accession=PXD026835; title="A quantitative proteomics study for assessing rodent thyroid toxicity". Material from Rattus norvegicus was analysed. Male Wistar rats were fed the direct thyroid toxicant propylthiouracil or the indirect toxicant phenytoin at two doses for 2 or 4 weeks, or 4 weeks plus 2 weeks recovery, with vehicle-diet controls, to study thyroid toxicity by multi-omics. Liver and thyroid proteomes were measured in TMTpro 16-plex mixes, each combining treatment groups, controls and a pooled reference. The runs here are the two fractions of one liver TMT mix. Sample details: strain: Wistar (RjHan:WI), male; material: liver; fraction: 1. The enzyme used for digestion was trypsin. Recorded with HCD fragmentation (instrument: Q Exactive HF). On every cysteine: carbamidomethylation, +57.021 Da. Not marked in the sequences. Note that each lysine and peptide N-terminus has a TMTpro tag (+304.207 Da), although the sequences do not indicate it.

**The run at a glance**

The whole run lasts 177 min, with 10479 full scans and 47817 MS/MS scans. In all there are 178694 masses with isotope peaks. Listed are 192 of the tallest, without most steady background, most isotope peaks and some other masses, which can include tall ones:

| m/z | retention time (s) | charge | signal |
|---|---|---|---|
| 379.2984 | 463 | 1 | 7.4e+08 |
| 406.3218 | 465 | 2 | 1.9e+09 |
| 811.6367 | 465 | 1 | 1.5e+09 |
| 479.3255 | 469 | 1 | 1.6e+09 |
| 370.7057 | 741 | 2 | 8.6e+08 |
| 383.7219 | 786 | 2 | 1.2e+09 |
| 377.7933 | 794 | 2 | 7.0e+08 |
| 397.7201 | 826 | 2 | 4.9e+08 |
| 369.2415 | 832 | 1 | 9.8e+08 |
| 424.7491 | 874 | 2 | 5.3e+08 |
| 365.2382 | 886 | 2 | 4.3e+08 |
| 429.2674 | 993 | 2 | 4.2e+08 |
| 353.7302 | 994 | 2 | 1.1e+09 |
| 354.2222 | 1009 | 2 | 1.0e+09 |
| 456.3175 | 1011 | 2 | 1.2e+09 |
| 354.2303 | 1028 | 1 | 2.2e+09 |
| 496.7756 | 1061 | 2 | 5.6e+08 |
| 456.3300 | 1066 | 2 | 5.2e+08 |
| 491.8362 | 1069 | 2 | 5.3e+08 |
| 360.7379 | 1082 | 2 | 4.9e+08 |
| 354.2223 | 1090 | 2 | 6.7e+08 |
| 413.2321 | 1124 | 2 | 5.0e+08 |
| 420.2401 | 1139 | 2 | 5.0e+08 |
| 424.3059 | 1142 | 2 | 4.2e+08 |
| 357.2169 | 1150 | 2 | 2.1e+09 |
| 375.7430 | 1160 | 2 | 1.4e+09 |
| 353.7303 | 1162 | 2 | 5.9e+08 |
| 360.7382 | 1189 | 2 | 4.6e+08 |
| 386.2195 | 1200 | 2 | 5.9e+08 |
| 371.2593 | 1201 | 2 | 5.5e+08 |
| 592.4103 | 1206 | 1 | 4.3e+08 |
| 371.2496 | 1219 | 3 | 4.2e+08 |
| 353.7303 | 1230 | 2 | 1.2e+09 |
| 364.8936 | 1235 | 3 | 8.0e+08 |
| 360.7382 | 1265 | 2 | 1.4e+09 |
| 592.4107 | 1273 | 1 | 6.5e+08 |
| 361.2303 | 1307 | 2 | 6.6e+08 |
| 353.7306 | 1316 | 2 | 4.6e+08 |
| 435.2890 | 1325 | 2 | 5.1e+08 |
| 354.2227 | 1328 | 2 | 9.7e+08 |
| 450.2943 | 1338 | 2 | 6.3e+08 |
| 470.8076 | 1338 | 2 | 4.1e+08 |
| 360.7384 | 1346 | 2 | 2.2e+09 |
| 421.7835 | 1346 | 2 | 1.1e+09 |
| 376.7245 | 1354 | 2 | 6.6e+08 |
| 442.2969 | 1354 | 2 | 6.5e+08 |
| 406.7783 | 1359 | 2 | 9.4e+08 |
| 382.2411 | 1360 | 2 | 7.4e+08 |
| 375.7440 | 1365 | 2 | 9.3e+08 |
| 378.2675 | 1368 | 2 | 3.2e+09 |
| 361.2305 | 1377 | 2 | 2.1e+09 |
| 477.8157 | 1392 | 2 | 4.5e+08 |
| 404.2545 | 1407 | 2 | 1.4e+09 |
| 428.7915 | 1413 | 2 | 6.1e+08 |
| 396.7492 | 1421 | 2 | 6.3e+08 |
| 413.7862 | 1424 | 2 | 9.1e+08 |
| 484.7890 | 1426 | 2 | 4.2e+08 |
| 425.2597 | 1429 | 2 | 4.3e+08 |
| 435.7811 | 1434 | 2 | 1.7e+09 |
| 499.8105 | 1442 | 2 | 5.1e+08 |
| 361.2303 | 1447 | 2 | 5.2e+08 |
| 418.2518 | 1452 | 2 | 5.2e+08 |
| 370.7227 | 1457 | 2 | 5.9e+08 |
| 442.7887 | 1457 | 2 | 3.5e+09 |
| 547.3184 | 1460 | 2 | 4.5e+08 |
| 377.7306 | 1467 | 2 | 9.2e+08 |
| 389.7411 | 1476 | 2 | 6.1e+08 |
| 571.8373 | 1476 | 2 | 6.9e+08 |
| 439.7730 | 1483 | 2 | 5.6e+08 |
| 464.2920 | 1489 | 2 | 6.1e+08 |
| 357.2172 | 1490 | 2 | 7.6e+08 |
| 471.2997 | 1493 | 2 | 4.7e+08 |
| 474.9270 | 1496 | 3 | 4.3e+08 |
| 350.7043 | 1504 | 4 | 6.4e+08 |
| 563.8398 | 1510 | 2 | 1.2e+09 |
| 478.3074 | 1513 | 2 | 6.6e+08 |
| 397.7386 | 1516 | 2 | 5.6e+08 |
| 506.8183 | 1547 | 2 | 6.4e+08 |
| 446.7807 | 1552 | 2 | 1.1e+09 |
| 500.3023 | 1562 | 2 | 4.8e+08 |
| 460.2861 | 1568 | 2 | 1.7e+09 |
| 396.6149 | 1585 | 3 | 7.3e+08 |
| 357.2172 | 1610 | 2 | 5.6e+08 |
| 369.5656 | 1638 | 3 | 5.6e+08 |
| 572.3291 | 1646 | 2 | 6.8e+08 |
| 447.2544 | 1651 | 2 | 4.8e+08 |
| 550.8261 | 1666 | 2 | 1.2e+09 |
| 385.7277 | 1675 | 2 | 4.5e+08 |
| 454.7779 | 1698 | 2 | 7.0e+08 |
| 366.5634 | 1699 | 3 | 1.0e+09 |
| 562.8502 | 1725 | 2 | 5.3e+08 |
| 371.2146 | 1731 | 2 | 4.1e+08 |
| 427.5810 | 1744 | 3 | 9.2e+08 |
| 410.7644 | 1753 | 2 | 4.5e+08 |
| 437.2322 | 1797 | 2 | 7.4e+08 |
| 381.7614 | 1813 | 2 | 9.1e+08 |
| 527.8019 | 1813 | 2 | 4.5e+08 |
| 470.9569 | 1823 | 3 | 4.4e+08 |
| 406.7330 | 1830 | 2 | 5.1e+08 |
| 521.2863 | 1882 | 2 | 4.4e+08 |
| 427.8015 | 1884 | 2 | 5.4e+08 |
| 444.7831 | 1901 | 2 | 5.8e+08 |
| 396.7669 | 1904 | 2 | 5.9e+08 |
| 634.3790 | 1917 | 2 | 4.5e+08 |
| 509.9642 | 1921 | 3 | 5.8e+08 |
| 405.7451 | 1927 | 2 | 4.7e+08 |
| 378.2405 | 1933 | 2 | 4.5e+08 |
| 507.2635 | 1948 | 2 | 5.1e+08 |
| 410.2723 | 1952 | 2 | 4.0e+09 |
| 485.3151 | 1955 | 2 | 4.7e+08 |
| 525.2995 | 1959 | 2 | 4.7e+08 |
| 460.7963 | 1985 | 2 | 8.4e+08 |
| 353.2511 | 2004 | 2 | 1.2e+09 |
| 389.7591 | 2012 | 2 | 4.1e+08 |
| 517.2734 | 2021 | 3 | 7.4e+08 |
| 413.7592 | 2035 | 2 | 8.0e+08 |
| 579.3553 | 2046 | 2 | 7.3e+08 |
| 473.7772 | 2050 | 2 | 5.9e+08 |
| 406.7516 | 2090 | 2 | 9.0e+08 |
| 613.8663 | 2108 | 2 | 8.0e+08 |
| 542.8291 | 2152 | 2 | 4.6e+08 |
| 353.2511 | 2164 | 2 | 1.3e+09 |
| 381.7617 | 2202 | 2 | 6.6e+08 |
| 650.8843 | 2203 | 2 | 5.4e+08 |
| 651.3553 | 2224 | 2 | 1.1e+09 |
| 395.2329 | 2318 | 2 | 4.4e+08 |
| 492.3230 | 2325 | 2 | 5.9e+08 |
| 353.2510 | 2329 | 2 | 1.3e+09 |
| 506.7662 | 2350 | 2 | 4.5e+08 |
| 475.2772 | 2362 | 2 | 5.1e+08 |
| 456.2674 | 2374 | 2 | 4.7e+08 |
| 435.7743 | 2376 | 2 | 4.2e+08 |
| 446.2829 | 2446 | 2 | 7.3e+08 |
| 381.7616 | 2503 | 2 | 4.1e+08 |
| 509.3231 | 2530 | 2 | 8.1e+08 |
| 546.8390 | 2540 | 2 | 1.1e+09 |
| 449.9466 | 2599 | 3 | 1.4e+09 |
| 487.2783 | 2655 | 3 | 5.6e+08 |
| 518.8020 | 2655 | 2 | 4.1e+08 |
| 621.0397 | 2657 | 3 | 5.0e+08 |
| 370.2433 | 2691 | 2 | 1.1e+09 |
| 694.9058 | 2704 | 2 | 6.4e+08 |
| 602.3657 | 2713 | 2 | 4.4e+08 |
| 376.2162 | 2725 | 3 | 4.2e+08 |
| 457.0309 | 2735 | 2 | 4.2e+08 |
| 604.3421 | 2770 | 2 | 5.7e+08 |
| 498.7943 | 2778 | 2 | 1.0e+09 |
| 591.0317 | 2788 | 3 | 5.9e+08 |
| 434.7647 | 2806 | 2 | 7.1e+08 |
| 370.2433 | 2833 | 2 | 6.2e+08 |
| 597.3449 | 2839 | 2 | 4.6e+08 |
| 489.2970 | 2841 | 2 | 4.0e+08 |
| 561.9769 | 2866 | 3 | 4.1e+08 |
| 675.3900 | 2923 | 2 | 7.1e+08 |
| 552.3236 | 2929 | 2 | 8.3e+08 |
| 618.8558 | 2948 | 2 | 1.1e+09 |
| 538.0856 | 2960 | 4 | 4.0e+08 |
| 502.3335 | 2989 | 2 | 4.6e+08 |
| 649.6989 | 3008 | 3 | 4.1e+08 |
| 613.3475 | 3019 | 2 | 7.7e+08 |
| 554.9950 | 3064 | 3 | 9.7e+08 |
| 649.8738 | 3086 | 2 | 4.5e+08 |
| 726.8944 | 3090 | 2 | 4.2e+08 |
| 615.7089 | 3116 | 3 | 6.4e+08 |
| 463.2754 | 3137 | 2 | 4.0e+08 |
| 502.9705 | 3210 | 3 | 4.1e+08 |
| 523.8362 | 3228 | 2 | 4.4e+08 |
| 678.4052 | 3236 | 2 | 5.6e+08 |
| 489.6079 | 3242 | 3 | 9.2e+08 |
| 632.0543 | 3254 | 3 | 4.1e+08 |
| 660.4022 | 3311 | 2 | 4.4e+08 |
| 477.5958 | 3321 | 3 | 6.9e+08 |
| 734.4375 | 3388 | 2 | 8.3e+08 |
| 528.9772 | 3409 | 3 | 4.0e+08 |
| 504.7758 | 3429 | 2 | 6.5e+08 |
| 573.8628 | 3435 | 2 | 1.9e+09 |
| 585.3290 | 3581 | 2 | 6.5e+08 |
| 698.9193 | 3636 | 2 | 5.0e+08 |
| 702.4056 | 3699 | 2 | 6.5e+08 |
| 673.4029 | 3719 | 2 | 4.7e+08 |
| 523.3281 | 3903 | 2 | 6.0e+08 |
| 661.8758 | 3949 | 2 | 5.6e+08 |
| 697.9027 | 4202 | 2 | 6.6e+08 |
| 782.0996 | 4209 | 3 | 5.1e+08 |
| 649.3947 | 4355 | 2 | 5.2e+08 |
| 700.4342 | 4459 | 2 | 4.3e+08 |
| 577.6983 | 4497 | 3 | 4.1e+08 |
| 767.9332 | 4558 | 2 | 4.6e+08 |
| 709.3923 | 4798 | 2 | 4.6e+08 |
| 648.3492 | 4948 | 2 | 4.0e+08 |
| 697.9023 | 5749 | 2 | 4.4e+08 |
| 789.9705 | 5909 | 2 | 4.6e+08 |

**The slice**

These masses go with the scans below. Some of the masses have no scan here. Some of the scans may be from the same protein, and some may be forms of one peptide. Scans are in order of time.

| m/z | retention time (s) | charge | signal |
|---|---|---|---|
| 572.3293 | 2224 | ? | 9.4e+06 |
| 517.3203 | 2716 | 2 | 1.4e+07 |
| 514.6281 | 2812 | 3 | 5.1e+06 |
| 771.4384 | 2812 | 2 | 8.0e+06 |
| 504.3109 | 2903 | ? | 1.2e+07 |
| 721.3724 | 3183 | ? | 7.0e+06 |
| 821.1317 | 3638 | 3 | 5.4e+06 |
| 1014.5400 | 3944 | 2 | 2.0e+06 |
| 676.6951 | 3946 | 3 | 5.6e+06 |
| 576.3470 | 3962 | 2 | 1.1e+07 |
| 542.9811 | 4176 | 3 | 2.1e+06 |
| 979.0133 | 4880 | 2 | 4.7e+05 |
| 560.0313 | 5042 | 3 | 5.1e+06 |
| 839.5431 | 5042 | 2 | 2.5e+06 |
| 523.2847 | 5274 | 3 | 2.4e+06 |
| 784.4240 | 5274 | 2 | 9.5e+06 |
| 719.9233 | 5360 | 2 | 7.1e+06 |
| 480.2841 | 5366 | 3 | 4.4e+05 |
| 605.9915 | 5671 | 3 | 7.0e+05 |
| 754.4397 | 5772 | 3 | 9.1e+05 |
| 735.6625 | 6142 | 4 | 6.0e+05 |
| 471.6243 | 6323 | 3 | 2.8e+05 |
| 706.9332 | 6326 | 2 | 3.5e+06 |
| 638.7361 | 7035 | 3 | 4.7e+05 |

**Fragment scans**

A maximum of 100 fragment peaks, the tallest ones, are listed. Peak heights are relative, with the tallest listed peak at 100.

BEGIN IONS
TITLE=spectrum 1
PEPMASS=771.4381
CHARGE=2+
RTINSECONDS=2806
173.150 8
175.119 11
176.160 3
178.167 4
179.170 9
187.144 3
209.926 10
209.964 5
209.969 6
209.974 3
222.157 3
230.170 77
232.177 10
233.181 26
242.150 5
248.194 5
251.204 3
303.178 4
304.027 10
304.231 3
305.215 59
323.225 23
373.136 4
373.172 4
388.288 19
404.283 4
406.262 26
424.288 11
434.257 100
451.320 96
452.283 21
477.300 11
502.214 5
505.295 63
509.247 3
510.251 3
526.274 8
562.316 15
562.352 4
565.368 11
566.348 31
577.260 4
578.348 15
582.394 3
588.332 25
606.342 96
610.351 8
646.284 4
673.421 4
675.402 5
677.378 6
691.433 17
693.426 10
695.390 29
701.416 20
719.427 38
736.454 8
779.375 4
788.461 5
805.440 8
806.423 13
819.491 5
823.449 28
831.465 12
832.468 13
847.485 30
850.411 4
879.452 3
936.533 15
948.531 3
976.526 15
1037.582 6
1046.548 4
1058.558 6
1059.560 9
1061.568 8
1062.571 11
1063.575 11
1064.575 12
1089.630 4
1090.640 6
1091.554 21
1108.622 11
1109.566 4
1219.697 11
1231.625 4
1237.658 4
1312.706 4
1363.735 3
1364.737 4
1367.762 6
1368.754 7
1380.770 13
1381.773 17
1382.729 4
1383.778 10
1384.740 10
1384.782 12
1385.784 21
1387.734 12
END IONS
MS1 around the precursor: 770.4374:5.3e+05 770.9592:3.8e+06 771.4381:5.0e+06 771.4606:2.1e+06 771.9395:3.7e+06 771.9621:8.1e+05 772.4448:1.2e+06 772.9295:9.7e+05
Sequence: EATIQEDK
Chance of being right: 99%
Alternatives: nothing close
Protein: Long-chain fatty acid transport protein 5 (Slc27a5, Q9ES38)
Explained peaks:
242.150  internal IQ
305.215  tag ion
373.136  internal QED
406.262  a1
434.257  b1
451.320  y1
477.300  a2
505.295  b2
566.348  y2
578.348  a3
588.332  b3-H2O
606.342  b3
677.378  y3-H2O
691.433  a4
695.390  y3
701.416  b4-H2O
719.427  b4
805.440  y4-H2O
806.423  y4-NH3
819.491  a5
823.449  y4
847.485  b5
936.533  y5
948.531  a6
976.526  b6
1037.582  y6
1091.554  b7
1108.622  y7

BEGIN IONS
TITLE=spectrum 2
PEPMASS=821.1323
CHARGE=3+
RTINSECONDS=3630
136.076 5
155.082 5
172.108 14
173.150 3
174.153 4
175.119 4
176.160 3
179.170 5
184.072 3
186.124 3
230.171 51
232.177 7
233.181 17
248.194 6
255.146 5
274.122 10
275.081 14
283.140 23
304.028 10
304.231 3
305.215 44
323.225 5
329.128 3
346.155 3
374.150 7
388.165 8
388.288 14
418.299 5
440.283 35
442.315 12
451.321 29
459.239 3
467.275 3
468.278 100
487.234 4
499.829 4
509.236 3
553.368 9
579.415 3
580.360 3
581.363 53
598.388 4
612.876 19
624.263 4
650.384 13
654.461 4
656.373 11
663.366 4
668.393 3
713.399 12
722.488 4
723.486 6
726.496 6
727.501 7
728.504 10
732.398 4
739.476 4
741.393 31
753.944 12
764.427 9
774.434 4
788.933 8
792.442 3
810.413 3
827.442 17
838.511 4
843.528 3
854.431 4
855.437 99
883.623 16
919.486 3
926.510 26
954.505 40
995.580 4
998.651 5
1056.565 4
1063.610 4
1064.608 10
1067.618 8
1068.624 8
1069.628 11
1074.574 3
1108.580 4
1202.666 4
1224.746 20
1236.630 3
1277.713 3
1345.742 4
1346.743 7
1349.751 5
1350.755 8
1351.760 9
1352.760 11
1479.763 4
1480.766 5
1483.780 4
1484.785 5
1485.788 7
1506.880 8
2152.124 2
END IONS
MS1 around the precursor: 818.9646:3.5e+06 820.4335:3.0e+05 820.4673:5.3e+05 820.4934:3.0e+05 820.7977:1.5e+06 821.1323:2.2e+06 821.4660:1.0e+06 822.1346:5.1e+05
Sequence: YLCNVPGQPEDKK isolated at M+1
Chance of being right: 99%
Alternatives: nothing close
Protein: Long-chain fatty acid transport protein 5 (Slc27a5, Q9ES38)
Explained peaks:
136.076  imm(Y)
155.082  internal PG
274.122  internal LC
275.081  internal CN
283.140  internal PGQ
305.215  tag ion
374.150  internal CNV
388.165  internal LCN
440.283  a1
442.315  y2 2+
451.321  y1
468.278  b1
487.234  internal LCNV
499.829  y3 2+
509.236  internal PGQPE
553.368  a2
581.363  b2
612.876  y5 2+
624.263  internal PGQPED
668.393  y6-NH3 2+
713.399  a3
741.393  b3
753.944  y8 2+
774.434  internal PEDK
827.442  a4
855.437  b4
883.623  y2
926.510  a5
954.505  b5
998.651  y3
1108.580  b7
1224.746  y5
1236.630  b8
1506.880  y8

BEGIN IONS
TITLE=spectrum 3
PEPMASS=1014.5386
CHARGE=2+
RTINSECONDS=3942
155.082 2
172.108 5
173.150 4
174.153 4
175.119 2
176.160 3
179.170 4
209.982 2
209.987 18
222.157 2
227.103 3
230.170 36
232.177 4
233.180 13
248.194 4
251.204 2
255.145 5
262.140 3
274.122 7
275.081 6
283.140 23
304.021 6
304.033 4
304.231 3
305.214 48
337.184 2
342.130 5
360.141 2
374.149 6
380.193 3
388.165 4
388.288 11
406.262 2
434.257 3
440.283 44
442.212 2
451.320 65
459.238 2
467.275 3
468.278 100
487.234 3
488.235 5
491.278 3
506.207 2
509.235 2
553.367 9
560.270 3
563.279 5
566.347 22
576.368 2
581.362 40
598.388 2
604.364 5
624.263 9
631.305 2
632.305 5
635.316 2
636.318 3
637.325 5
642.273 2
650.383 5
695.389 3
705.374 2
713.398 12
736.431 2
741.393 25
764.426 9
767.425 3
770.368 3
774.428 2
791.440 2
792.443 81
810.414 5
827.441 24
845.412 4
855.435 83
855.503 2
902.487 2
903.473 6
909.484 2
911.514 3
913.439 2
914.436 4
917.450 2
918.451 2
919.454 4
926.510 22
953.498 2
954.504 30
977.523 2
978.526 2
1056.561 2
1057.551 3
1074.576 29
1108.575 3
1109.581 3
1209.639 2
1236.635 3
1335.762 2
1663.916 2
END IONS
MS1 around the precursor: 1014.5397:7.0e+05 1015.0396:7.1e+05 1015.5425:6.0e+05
Sequence: YLCNVPGQPEDK
Chance of being right: 99%
Alternatives: nothing close
Protein: Long-chain fatty acid transport protein 5 (Slc27a5, Q9ES38)
Explained peaks:
155.082  internal PG
227.103  internal PE
274.122  internal LC
275.081  internal CN
283.140  internal PGQ
305.214  tag ion
342.130  internal PED
374.149  internal CNV
380.193  internal PGQP
388.165  internal LCN
440.283  a1
451.320  y1
468.278  b1
487.234  internal LCNV
509.235  internal PGQPE
553.367  a2
566.347  y2
581.362  b2
624.263  internal PGQPED
695.389  y3
713.398  a3
741.393  b3
774.428  y4-H2O
792.443  y4
827.441  a4
855.435  b4
902.487  y5-H2O
903.473  y5-NH3
926.510  a5
954.504  b5
977.523  y6
978.526  y6 M+1
1056.561  y7-H2O
1057.551  y7-NH3
1074.576  y7
1108.575  b7
1109.581  b7 M+1
1236.635  b8

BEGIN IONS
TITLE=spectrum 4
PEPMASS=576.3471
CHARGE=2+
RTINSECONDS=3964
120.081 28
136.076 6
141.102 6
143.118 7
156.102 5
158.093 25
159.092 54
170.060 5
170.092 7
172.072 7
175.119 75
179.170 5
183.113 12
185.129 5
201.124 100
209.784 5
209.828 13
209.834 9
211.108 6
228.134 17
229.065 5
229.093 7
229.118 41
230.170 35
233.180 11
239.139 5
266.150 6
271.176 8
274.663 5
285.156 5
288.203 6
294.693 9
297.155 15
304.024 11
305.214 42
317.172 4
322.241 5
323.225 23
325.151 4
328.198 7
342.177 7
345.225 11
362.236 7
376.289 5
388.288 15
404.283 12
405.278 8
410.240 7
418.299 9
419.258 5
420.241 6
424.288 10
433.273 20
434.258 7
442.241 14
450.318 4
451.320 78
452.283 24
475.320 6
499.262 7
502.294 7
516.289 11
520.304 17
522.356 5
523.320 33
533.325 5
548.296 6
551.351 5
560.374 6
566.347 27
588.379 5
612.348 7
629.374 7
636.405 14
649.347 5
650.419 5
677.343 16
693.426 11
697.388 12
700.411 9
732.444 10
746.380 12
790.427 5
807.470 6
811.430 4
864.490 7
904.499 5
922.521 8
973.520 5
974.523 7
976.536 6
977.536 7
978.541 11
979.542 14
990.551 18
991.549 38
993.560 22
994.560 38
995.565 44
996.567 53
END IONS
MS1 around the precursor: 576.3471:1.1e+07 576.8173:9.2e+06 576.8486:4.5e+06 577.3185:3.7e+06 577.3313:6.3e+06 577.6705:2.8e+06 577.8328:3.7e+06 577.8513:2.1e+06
Sequence: FALGNGLR
Chance of being right: 99%
Alternatives: nothing close
Protein: Long-chain fatty acid transport protein 5 (Slc27a5, Q9ES38)
Explained peaks:
120.081  imm(F)
158.093  y1-NH3
175.119  y1
229.093  internal GNG
271.176  y2-NH3
285.156  internal LGN
288.203  y2
305.214  tag ion
328.198  y3-NH3
342.177  internal LGNG
345.225  y3
424.288  a1
442.241  y4-NH3
452.283  b1
499.262  y5-NH3
516.289  y5
523.320  b2
612.348  y6-NH3
629.374  y6
636.405  b3
693.426  b4
700.411  y7
807.470  b5
864.490  b6

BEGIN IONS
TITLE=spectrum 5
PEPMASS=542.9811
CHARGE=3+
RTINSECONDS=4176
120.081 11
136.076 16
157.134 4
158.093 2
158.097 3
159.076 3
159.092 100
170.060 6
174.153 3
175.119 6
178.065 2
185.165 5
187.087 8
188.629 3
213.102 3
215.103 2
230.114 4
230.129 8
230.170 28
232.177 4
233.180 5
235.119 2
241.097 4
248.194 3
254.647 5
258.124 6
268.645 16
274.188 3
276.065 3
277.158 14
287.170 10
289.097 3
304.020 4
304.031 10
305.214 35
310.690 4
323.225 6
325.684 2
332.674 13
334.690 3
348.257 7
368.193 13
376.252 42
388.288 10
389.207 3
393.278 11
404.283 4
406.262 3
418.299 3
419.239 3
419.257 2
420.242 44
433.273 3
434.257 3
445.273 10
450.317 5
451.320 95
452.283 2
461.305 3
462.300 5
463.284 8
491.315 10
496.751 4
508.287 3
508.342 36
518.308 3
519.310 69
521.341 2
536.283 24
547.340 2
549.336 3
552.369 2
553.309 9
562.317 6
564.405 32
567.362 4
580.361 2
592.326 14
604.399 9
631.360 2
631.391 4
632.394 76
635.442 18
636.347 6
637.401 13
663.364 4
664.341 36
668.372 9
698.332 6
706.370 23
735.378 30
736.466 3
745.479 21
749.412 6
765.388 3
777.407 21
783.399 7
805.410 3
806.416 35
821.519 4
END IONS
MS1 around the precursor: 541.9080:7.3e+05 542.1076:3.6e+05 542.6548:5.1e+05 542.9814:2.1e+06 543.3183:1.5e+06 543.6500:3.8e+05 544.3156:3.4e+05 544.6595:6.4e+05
Sequence: ACQAAWALK
Chance of being right: 99%
Alternatives: nothing close
Protein: Long-chain fatty acid transport protein 5 (Slc27a5, Q9ES38)
Explained peaks:
159.092  imm(W)
305.214  tag ion
348.257  a1
376.252  b1
451.320  y1
508.287  a2
536.283  b2
564.405  y2
635.442  y3
636.347  a3
664.341  b3
735.378  b4
806.416  b5
821.519  y4

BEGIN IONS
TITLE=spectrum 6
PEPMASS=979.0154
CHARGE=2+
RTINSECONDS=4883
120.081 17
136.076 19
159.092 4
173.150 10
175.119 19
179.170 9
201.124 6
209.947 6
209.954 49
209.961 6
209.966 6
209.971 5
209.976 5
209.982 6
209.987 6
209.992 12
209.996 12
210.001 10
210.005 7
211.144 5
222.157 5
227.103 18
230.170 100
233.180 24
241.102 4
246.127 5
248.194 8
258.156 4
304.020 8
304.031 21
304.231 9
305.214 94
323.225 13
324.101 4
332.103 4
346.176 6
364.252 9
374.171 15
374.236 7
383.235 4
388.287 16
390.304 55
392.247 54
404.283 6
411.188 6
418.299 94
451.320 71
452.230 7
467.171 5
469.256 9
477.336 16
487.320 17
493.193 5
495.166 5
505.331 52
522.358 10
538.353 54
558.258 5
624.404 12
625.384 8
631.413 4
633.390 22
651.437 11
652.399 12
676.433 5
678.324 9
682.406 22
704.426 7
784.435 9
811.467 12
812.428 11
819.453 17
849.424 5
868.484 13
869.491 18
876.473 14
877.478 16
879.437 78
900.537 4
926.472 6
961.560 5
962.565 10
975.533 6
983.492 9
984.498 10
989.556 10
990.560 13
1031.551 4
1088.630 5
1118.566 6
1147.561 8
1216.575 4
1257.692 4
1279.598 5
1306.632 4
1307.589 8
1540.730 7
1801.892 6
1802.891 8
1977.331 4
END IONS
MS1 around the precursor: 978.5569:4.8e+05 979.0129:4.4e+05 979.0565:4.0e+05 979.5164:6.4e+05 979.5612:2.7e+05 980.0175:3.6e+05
Sequence: LSFCGGGYCISK
Chance of being right: 99%
Alternatives: nothing close
Protein: Retinol dehydrogenase 16 (Rdh16, P50170)
Explained peaks:
120.081  imm(F)
136.076  imm(Y)
305.214  tag ion
332.103  internal CGGG
390.304  a1
418.299  b1
451.320  y1
477.336  a2
487.320  b2-H2O
505.331  b2
538.353  y2
624.404  a3
651.437  y3
652.399  b3
784.435  a4
811.467  y4
812.428  b4
926.472  b6
983.492  b7
984.498  b7 M+1
1031.551  y6
Probably co-isolated: SIQADGLVWGSSK, 2+, precursor 978.56. Ions: y3 625.384, b3 633.390, y4 682.406, b4 704.426, b5 819.453, y5 868.484, b6 876.473, b7 989.556, b8 1088.630

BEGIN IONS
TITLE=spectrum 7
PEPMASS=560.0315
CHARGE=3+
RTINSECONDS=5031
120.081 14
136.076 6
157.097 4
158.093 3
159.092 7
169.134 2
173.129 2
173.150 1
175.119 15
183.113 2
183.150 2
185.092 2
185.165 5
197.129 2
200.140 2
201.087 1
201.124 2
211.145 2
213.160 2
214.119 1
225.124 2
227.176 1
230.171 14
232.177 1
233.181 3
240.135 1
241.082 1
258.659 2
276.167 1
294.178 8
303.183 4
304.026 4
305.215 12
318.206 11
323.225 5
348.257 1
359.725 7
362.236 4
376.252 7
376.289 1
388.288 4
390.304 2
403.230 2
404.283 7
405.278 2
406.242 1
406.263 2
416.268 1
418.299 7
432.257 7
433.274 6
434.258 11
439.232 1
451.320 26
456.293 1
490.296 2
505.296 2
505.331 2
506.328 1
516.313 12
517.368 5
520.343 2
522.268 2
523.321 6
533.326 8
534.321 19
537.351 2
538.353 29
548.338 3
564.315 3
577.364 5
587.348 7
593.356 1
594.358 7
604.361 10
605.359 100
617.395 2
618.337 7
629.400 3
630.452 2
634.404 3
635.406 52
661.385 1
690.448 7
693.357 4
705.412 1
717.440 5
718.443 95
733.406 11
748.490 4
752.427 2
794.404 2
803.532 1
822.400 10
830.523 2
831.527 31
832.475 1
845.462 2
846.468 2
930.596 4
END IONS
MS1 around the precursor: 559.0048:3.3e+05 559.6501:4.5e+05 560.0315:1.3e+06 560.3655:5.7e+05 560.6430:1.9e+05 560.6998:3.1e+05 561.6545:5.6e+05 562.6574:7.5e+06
Sequence: GATAILVLPSK
Chance of being right: 99%
Alternatives: nothing close
Protein: Long-chain fatty acid transport protein 5 (Slc27a5, Q9ES38)
Explained peaks:
157.097  internal PS-CO
183.150  internal LP-CO
185.092  internal PS
185.165  internal LV-CO
211.145  internal LP
213.160  internal LV
227.176  internal IL
305.215  tag ion
318.206  y3 2+
362.236  b1
405.278  a2
433.274  b2
451.320  y1
506.328  a3
516.313  b3-H2O
520.343  y2-H2O
534.321  b3
538.353  y2
577.364  a4
587.348  b4-H2O
605.359  b4
617.395  y3-H2O
635.406  y3
690.448  a5
718.443  b5
748.490  y4
803.532  a6
831.527  b6
930.596  b7
Probably co-isolated: EVAEVNLWGTVR, 3+, precursor 559.65. Ions: y1 175.119, y4 432.257, b2 533.326, b3 604.361, y5 618.337, b4 733.406, b5 832.475, y7 845.462

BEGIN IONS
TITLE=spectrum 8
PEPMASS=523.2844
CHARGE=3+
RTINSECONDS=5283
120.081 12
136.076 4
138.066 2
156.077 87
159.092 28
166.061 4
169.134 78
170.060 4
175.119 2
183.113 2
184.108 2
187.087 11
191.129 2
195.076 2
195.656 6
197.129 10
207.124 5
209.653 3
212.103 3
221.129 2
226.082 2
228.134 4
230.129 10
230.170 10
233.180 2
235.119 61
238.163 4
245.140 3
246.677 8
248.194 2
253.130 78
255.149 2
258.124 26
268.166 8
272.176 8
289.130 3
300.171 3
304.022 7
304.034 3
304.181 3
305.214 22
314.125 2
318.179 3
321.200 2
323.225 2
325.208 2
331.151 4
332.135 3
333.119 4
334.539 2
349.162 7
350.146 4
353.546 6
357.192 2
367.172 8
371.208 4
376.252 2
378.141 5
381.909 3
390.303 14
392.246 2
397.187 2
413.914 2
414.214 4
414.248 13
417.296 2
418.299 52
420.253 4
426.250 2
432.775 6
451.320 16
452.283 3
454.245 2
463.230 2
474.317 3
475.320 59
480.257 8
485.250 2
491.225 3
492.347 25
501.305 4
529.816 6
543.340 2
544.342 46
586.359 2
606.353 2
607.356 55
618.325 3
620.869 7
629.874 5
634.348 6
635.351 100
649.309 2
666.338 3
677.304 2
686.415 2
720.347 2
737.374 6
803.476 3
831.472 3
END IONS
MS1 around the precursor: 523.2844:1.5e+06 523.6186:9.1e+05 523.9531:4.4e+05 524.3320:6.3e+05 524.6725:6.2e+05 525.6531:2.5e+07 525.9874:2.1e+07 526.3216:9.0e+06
Sequence: LGCPVAWINPH
Chance of being right: 99%
Alternatives: nothing close
Protein: Long-chain fatty acid transport protein 5 (Slc27a5, Q9ES38)
Explained peaks:
138.066  y1-H2O
156.077  y1
159.092  imm(W)
169.134  internal PV-CO
184.108  internal NP-CO
197.129  internal PV
212.103  internal NP
228.134  internal IN
230.129  internal AW-CO
235.119  y2-H2O
253.130  y2
258.124  internal AW
268.166  internal PVA
272.176  internal WI-CO
300.171  internal WI
305.214  tag ion
349.162  y3-H2O
350.146  y3-NH3
357.192  internal VAW
367.172  y3
371.208  internal AWI
390.303  a1
414.214  internal WIN
418.299  b1
454.245  internal PVAW
463.230  y4-NH3
475.320  b2
480.257  y4
485.250  internal AWIN
607.356  a3
635.351  b3
649.309  y5-NH3
666.338  y5
720.347  y6-NH3
737.374  y6
803.476  a5
831.472  b5

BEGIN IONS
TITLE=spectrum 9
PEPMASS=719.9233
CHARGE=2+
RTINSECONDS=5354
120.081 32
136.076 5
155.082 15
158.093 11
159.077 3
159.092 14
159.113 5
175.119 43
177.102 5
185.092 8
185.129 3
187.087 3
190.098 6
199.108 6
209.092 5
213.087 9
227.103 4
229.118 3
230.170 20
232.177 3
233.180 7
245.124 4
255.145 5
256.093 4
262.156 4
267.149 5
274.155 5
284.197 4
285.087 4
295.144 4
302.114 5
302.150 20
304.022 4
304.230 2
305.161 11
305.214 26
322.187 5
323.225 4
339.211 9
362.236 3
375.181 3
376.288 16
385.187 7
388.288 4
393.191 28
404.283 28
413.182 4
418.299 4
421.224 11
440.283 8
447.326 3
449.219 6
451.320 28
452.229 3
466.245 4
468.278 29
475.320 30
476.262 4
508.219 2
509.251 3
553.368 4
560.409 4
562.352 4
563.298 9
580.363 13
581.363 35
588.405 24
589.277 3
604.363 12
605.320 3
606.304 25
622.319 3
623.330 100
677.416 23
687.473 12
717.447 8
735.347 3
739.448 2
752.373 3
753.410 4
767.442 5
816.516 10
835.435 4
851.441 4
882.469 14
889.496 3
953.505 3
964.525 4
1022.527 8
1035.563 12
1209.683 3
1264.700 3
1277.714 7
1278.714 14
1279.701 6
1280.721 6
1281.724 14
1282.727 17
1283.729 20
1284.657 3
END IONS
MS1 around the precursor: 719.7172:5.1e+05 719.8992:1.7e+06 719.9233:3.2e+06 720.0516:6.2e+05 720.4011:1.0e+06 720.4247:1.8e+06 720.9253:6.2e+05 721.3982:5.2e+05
Sequence: VAIVEPGFFR
Chance of being right: 99%
Alternatives: nothing close
Protein: Retinol dehydrogenase 16 (Rdh16, P50170)
Explained peaks:
120.081  imm(F)
158.093  y1-NH3
175.119  y1
284.197  internal AIV
302.150  internal PGF
305.161  y2-NH3
305.214  tag ion
322.187  y2
376.288  a1
404.283  b1
447.326  a2
449.219  internal PGFF
452.229  y3-NH3
475.320  b2
509.251  y4-NH3
560.409  a3
588.405  b3
606.304  y5-NH3
623.330  y5
687.473  b4
735.347  y6-NH3
752.373  y6
816.516  b5
851.441  y7
964.525  y8
1035.563  y9

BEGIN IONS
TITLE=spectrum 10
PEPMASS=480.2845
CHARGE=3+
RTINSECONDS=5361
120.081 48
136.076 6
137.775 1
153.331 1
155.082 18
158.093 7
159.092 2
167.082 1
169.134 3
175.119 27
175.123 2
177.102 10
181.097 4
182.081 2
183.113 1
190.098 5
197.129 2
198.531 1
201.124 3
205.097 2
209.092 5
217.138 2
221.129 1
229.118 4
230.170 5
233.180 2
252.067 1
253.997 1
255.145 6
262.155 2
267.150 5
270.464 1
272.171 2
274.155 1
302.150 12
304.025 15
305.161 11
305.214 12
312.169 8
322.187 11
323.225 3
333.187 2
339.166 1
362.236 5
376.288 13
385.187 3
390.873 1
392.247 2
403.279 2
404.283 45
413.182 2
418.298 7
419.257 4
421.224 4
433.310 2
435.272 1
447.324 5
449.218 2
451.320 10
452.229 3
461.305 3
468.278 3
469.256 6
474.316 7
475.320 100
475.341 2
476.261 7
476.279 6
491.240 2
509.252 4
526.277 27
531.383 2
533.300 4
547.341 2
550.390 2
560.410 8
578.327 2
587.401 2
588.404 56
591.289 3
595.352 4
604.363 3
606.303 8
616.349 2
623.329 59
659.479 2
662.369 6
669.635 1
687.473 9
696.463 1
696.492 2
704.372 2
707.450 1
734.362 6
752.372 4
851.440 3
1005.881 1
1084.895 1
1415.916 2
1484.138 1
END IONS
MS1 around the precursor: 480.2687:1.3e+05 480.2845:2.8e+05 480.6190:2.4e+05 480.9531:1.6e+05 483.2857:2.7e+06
Same neutral mass as scan 9, at another charge and at about the same time. Recurring here: that scan's b2, b3, b4, y1, y2, y5, y6 and y7.
Sequence: VAIVEPGFFR
Chance of being right: 99%
Alternatives: nothing close
Protein: Retinol dehydrogenase 16 (Rdh16, P50170)
Explained peaks:
120.081  imm(F)
155.082  internal PG
158.093  y1-NH3
175.119  y1
177.102  internal GF-CO
201.124  internal VE-CO
205.097  internal GF
229.118  internal VE
302.150  internal PGF
305.161  y2-NH3
305.214  tag ion
312.169  y5 2+
322.187  y2
376.288  a1
404.283  b1
447.324  a2
449.218  internal PGFF
452.229  y3-NH3
469.256  y3
475.320  b2
509.252  y4-NH3
526.277  y4
560.410  a3
588.404  b3
606.303  y5-NH3
623.329  y5
659.479  a4
687.473  b4
734.362  y6-H2O
752.372  y6
851.440  y7

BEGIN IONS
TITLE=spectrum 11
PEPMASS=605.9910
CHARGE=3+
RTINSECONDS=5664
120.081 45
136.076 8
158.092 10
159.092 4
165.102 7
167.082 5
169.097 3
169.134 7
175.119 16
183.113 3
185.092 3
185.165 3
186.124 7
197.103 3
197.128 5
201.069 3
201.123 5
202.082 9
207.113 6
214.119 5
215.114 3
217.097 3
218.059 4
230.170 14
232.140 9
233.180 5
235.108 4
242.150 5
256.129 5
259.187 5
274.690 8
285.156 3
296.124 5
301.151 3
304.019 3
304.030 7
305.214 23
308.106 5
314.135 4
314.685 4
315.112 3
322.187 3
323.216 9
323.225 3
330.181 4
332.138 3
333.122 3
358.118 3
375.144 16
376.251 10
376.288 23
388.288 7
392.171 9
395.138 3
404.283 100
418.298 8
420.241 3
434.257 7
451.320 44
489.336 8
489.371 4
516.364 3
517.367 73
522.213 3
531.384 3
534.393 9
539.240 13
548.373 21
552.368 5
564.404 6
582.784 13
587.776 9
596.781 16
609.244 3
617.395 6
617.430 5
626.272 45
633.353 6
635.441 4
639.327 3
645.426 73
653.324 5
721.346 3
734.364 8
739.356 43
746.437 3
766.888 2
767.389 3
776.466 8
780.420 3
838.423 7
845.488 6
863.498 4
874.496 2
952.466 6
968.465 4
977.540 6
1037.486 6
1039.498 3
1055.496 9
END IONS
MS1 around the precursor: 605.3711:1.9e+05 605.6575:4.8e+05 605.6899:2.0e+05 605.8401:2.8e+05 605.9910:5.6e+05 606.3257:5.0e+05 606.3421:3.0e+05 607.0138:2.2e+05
Sequence: VIQMSNVLSFCGR isolated at M+1
Chance of being right: 99%
Alternatives: nothing close
Protein: Long-chain fatty acid transport protein 5 (Slc27a5, Q9ES38)
Explained peaks:
120.081  imm(F)
158.092  y1-NH3
175.119  y1
183.113  internal LS-H2O
186.124  internal NV-CO
201.123  internal LS
202.082  internal SN
207.113  internal SF-CO
214.119  internal NV
215.114  y2-NH3
217.097  internal SF-H2O
218.059  internal CG
232.140  y2
235.108  internal SF
242.150  internal IQ
301.151  internal SNV
305.214  tag ion
308.106  internal FC
315.112  internal MSN-H2O
333.122  internal MSN
375.144  y3-NH3
376.288  a1
392.171  y3
395.138  internal SFC
404.283  b1
489.371  a2
517.367  b2
522.213  y4-NH3
539.240  y4
609.244  y5-NH3
617.430  a3
626.272  y5
645.426  b3
721.346  y6-H2O
739.356  y6
776.466  b4
838.423  y7
845.488  b5-H2O
863.498  b5
952.466  y8
977.540  b6
1039.498  y9

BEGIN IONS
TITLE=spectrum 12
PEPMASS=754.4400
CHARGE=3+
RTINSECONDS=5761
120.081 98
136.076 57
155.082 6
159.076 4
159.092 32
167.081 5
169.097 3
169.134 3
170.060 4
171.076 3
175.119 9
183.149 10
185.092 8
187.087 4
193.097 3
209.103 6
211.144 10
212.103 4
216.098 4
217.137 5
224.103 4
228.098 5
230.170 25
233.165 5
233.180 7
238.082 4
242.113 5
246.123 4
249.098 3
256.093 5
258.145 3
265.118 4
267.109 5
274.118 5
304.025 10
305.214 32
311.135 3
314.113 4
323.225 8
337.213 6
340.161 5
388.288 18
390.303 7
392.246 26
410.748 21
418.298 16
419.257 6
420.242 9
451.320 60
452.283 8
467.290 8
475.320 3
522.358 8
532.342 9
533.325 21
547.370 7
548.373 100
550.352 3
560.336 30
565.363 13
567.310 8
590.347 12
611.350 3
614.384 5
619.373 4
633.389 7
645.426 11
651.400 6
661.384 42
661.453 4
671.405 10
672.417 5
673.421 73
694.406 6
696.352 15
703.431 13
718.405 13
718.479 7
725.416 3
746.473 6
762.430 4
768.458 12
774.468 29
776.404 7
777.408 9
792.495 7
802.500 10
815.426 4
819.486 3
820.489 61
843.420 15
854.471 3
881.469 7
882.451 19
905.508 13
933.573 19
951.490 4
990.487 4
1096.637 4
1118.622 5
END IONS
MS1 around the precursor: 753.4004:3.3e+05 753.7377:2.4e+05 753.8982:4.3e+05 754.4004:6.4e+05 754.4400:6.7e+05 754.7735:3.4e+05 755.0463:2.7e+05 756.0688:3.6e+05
Sequence: SPAIFIYTSGTTGLPK
Chance of being right: 99%
Alternatives: nothing close
Protein: Long-chain fatty acid transport protein 5 (Slc27a5, Q9ES38)
Explained peaks:
120.081  imm(F)
136.076  imm(Y)
159.076  internal GT
169.097  internal PA
183.149  internal LP-CO
211.144  internal LP
265.118  internal YT
305.214  tag ion
392.246  b1
451.320  y1
532.342  a3
548.373  y2
560.336  b3
645.426  a4
661.453  y3
673.421  b4
718.479  y4
792.495  a5
802.500  y5-NH3
820.489  b5
933.573  b6
1096.637  b7

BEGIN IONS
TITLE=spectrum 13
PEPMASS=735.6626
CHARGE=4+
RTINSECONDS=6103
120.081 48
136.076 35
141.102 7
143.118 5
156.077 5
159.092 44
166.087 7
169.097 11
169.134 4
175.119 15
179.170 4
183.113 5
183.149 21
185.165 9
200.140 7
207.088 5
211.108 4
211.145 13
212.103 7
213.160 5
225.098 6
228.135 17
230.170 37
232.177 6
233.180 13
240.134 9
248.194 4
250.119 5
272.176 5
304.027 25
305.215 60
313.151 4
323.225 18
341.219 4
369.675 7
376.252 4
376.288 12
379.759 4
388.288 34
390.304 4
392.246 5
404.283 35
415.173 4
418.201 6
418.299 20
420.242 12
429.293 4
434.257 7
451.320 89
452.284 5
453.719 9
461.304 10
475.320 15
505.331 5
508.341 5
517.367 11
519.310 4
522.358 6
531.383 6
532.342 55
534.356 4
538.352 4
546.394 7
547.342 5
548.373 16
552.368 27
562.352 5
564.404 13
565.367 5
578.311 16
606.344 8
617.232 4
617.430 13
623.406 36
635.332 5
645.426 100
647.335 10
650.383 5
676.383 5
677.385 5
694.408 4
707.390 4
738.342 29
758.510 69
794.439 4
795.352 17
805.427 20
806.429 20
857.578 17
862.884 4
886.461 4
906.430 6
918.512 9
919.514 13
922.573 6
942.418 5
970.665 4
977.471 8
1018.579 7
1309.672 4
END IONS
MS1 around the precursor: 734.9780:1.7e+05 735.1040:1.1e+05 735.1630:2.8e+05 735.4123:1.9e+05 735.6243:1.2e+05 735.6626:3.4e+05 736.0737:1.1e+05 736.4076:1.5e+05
Sequence: unassigned

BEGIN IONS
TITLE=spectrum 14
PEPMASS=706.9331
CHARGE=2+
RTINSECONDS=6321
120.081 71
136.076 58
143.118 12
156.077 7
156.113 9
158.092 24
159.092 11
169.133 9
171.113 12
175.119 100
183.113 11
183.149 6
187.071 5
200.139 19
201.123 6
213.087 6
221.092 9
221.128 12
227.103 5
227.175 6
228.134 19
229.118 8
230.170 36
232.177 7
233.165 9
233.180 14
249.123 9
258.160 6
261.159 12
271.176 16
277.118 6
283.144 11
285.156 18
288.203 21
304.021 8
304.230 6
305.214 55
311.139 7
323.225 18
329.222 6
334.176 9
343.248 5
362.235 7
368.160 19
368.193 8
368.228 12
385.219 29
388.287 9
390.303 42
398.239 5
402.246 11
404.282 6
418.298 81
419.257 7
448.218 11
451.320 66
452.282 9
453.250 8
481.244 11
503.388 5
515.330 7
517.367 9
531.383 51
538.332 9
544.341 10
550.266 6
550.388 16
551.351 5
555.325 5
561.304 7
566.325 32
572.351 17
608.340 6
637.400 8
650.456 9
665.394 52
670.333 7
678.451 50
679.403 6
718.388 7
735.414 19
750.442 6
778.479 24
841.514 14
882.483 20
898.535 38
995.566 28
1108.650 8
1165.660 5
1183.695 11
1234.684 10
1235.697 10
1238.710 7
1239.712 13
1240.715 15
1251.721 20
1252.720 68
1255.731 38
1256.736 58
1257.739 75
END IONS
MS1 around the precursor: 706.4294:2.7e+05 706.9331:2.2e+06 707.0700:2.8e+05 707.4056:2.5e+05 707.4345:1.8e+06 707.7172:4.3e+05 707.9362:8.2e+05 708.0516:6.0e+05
Sequence: LLFYGLNLR
Chance of being right: 99%
Alternatives: nothing close
Protein: Long-chain fatty acid transport protein 5 (Slc27a5, Q9ES38)
Explained peaks:
120.081  imm(F)
136.076  imm(Y)
158.092  y1-NH3
175.119  y1
271.176  y2-NH3
285.156  internal GLN
288.203  y2
305.214  tag ion
334.176  internal YGL
368.160  internal FYG
385.219  y3-NH3
390.303  a1
398.239  internal GLNL
402.246  y3
418.298  b1
448.218  internal YGLN
481.244  internal LFYG
503.388  a2
515.330  y4
531.383  b2
555.325  y5-NH3
572.351  y5
650.456  a3
678.451  b3
718.388  y6-NH3
735.414  y6
841.514  b4
882.483  y7
898.535  b5
995.566  y8

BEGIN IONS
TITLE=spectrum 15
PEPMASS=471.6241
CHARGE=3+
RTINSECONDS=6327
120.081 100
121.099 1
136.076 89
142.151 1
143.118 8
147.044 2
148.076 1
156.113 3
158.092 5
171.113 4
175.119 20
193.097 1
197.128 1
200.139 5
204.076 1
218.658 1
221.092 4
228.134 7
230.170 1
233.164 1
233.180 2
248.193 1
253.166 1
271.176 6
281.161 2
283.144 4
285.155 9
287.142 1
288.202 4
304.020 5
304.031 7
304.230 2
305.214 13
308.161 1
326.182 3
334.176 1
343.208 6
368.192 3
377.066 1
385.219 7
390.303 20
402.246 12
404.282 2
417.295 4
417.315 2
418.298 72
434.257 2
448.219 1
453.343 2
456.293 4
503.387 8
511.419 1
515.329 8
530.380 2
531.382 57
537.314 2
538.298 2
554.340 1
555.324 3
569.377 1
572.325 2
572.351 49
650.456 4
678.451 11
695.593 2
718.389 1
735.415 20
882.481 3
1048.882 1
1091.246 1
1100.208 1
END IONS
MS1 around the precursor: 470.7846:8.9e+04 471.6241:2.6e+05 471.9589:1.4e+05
The same neutral mass as scan 14, in a different charge state and at about the same time. Shared peaks include scan 14's b3, y1, y2, y3, y4, y5, y6 and y7.
Sequence: LLFYGLNLR
Chance of being right: 99%
Alternatives: nothing close
Protein: Long-chain fatty acid transport protein 5 (Slc27a5, Q9ES38)
Explained peaks:
120.081  imm(F)
136.076  imm(Y)
143.118  internal GL-CO
158.092  y1-NH3
171.113  internal GL
175.119  y1
193.097  internal YG-CO
200.139  internal LN-CO
221.092  internal YG
228.134  internal LN
271.176  y2-NH3
285.155  internal GLN
288.202  y2
305.214  tag ion
334.176  internal YGL
385.219  y3-NH3
390.303  a1
402.246  y3
418.298  b1
448.219  internal YGLN
503.387  a2
515.329  y4
531.382  b2
555.324  y5-NH3
572.351  y5
650.456  a3
678.451  b3
718.389  y6-NH3
735.415  y6
882.481  y7

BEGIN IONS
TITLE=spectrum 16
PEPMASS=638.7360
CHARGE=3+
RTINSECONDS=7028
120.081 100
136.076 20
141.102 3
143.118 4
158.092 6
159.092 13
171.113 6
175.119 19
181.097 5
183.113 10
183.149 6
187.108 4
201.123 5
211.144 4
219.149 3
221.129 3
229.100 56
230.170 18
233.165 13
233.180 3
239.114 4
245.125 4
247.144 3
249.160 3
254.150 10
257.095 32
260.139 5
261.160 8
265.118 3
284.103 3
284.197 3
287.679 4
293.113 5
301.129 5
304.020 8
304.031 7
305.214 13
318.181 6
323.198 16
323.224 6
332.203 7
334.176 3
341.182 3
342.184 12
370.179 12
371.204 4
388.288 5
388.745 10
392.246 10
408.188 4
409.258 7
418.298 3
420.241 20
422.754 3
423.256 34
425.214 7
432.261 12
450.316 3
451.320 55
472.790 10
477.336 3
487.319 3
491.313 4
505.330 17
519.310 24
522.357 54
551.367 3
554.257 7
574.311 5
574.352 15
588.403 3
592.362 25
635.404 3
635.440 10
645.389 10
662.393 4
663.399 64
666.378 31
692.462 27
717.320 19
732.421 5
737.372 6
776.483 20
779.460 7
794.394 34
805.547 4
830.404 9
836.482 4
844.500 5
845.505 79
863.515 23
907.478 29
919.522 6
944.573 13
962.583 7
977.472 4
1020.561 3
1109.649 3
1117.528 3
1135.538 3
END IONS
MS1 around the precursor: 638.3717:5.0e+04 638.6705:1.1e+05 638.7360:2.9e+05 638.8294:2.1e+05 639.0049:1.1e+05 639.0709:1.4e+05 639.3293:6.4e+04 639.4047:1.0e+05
Sequence: SISALSVFLGLAK
Chance of being right: 99%
Alternatives: nothing close
Protein: Long-chain fatty acid transport protein 5 (Slc27a5, Q9ES38)
Explained peaks:
120.081  imm(F)
143.118  internal LG-CO
171.113  internal LG
183.113  internal IS-H2O
187.108  internal SV
201.123  internal IS
219.149  internal VF-CO
233.165  internal FL-CO
247.144  internal VF
261.160  internal FL
284.197  internal LGL
305.214  tag ion
318.181  internal FLG
334.176  internal SVF
392.246  b1
451.320  y1
477.336  a2
487.319  b2-H2O
505.330  b2
522.357  y2
574.352  b3-H2O
592.362  b3
635.404  a4
635.440  y3
645.389  b4-H2O
663.399  b4
692.462  y4
776.483  b5
805.547  y5
845.505  b6-H2O
863.515  b6
944.573  b7-H2O
962.583  b7
1109.649  b8

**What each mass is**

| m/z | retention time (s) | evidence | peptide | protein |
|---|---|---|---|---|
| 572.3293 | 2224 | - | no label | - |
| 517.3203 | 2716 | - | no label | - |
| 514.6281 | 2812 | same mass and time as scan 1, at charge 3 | EATIQEDK | Slc27a5 |
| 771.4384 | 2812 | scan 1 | EATIQEDK | Slc27a5 |
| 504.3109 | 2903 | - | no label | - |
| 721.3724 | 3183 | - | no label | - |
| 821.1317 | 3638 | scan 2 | YLCNVPGQPEDKK isolated at M+1 | Slc27a5 |
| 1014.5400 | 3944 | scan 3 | YLCNVPGQPEDK | Slc27a5 |
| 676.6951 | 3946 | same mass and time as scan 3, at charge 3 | YLCNVPGQPEDK | Slc27a5 |
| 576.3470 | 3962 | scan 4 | FALGNGLR | Slc27a5 |
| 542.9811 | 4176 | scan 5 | ACQAAWALK | Slc27a5 |
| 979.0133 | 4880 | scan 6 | LSFCGGGYCISK | Rdh16 |
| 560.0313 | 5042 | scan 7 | GATAILVLPSK | Slc27a5 |
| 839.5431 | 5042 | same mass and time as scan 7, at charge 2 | GATAILVLPSK | Slc27a5 |
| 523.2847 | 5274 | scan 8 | LGCPVAWINPH | Slc27a5 |
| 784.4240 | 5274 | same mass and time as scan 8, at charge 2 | LGCPVAWINPH | Slc27a5 |
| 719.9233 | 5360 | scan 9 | VAIVEPGFFR | Rdh16 |
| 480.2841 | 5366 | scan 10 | VAIVEPGFFR | Rdh16 |
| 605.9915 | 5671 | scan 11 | VIQMSNVLSFCGR isolated at M+1 | Slc27a5 |
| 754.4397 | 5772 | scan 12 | SPAIFIYTSGTTGLPK | Slc27a5 |
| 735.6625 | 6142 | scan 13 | no label | - |
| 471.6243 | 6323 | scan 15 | LLFYGLNLR | Slc27a5 |
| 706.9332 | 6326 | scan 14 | LLFYGLNLR | Slc27a5 |
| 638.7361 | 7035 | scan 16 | SISALSVFLGLAK | Slc27a5 |

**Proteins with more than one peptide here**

- Scans 1, 2, 3, 4, 5, 7, 8, 11, 12, 14, 15 and 16: 11 peptides of Long-chain fatty acid transport protein 5 (Slc27a5, Q9ES38). These scans cover residues 97-105, 152-160, 165-207, 288-303, 312-324, 388-400 and 405-412 of its 690 residues.
- Scans 6, 9 and 10: 2 peptides of Retinol dehydrogenase 16 (Rdh16, P50170). These scans cover residues 169-180 and 201-210 of its 317 residues.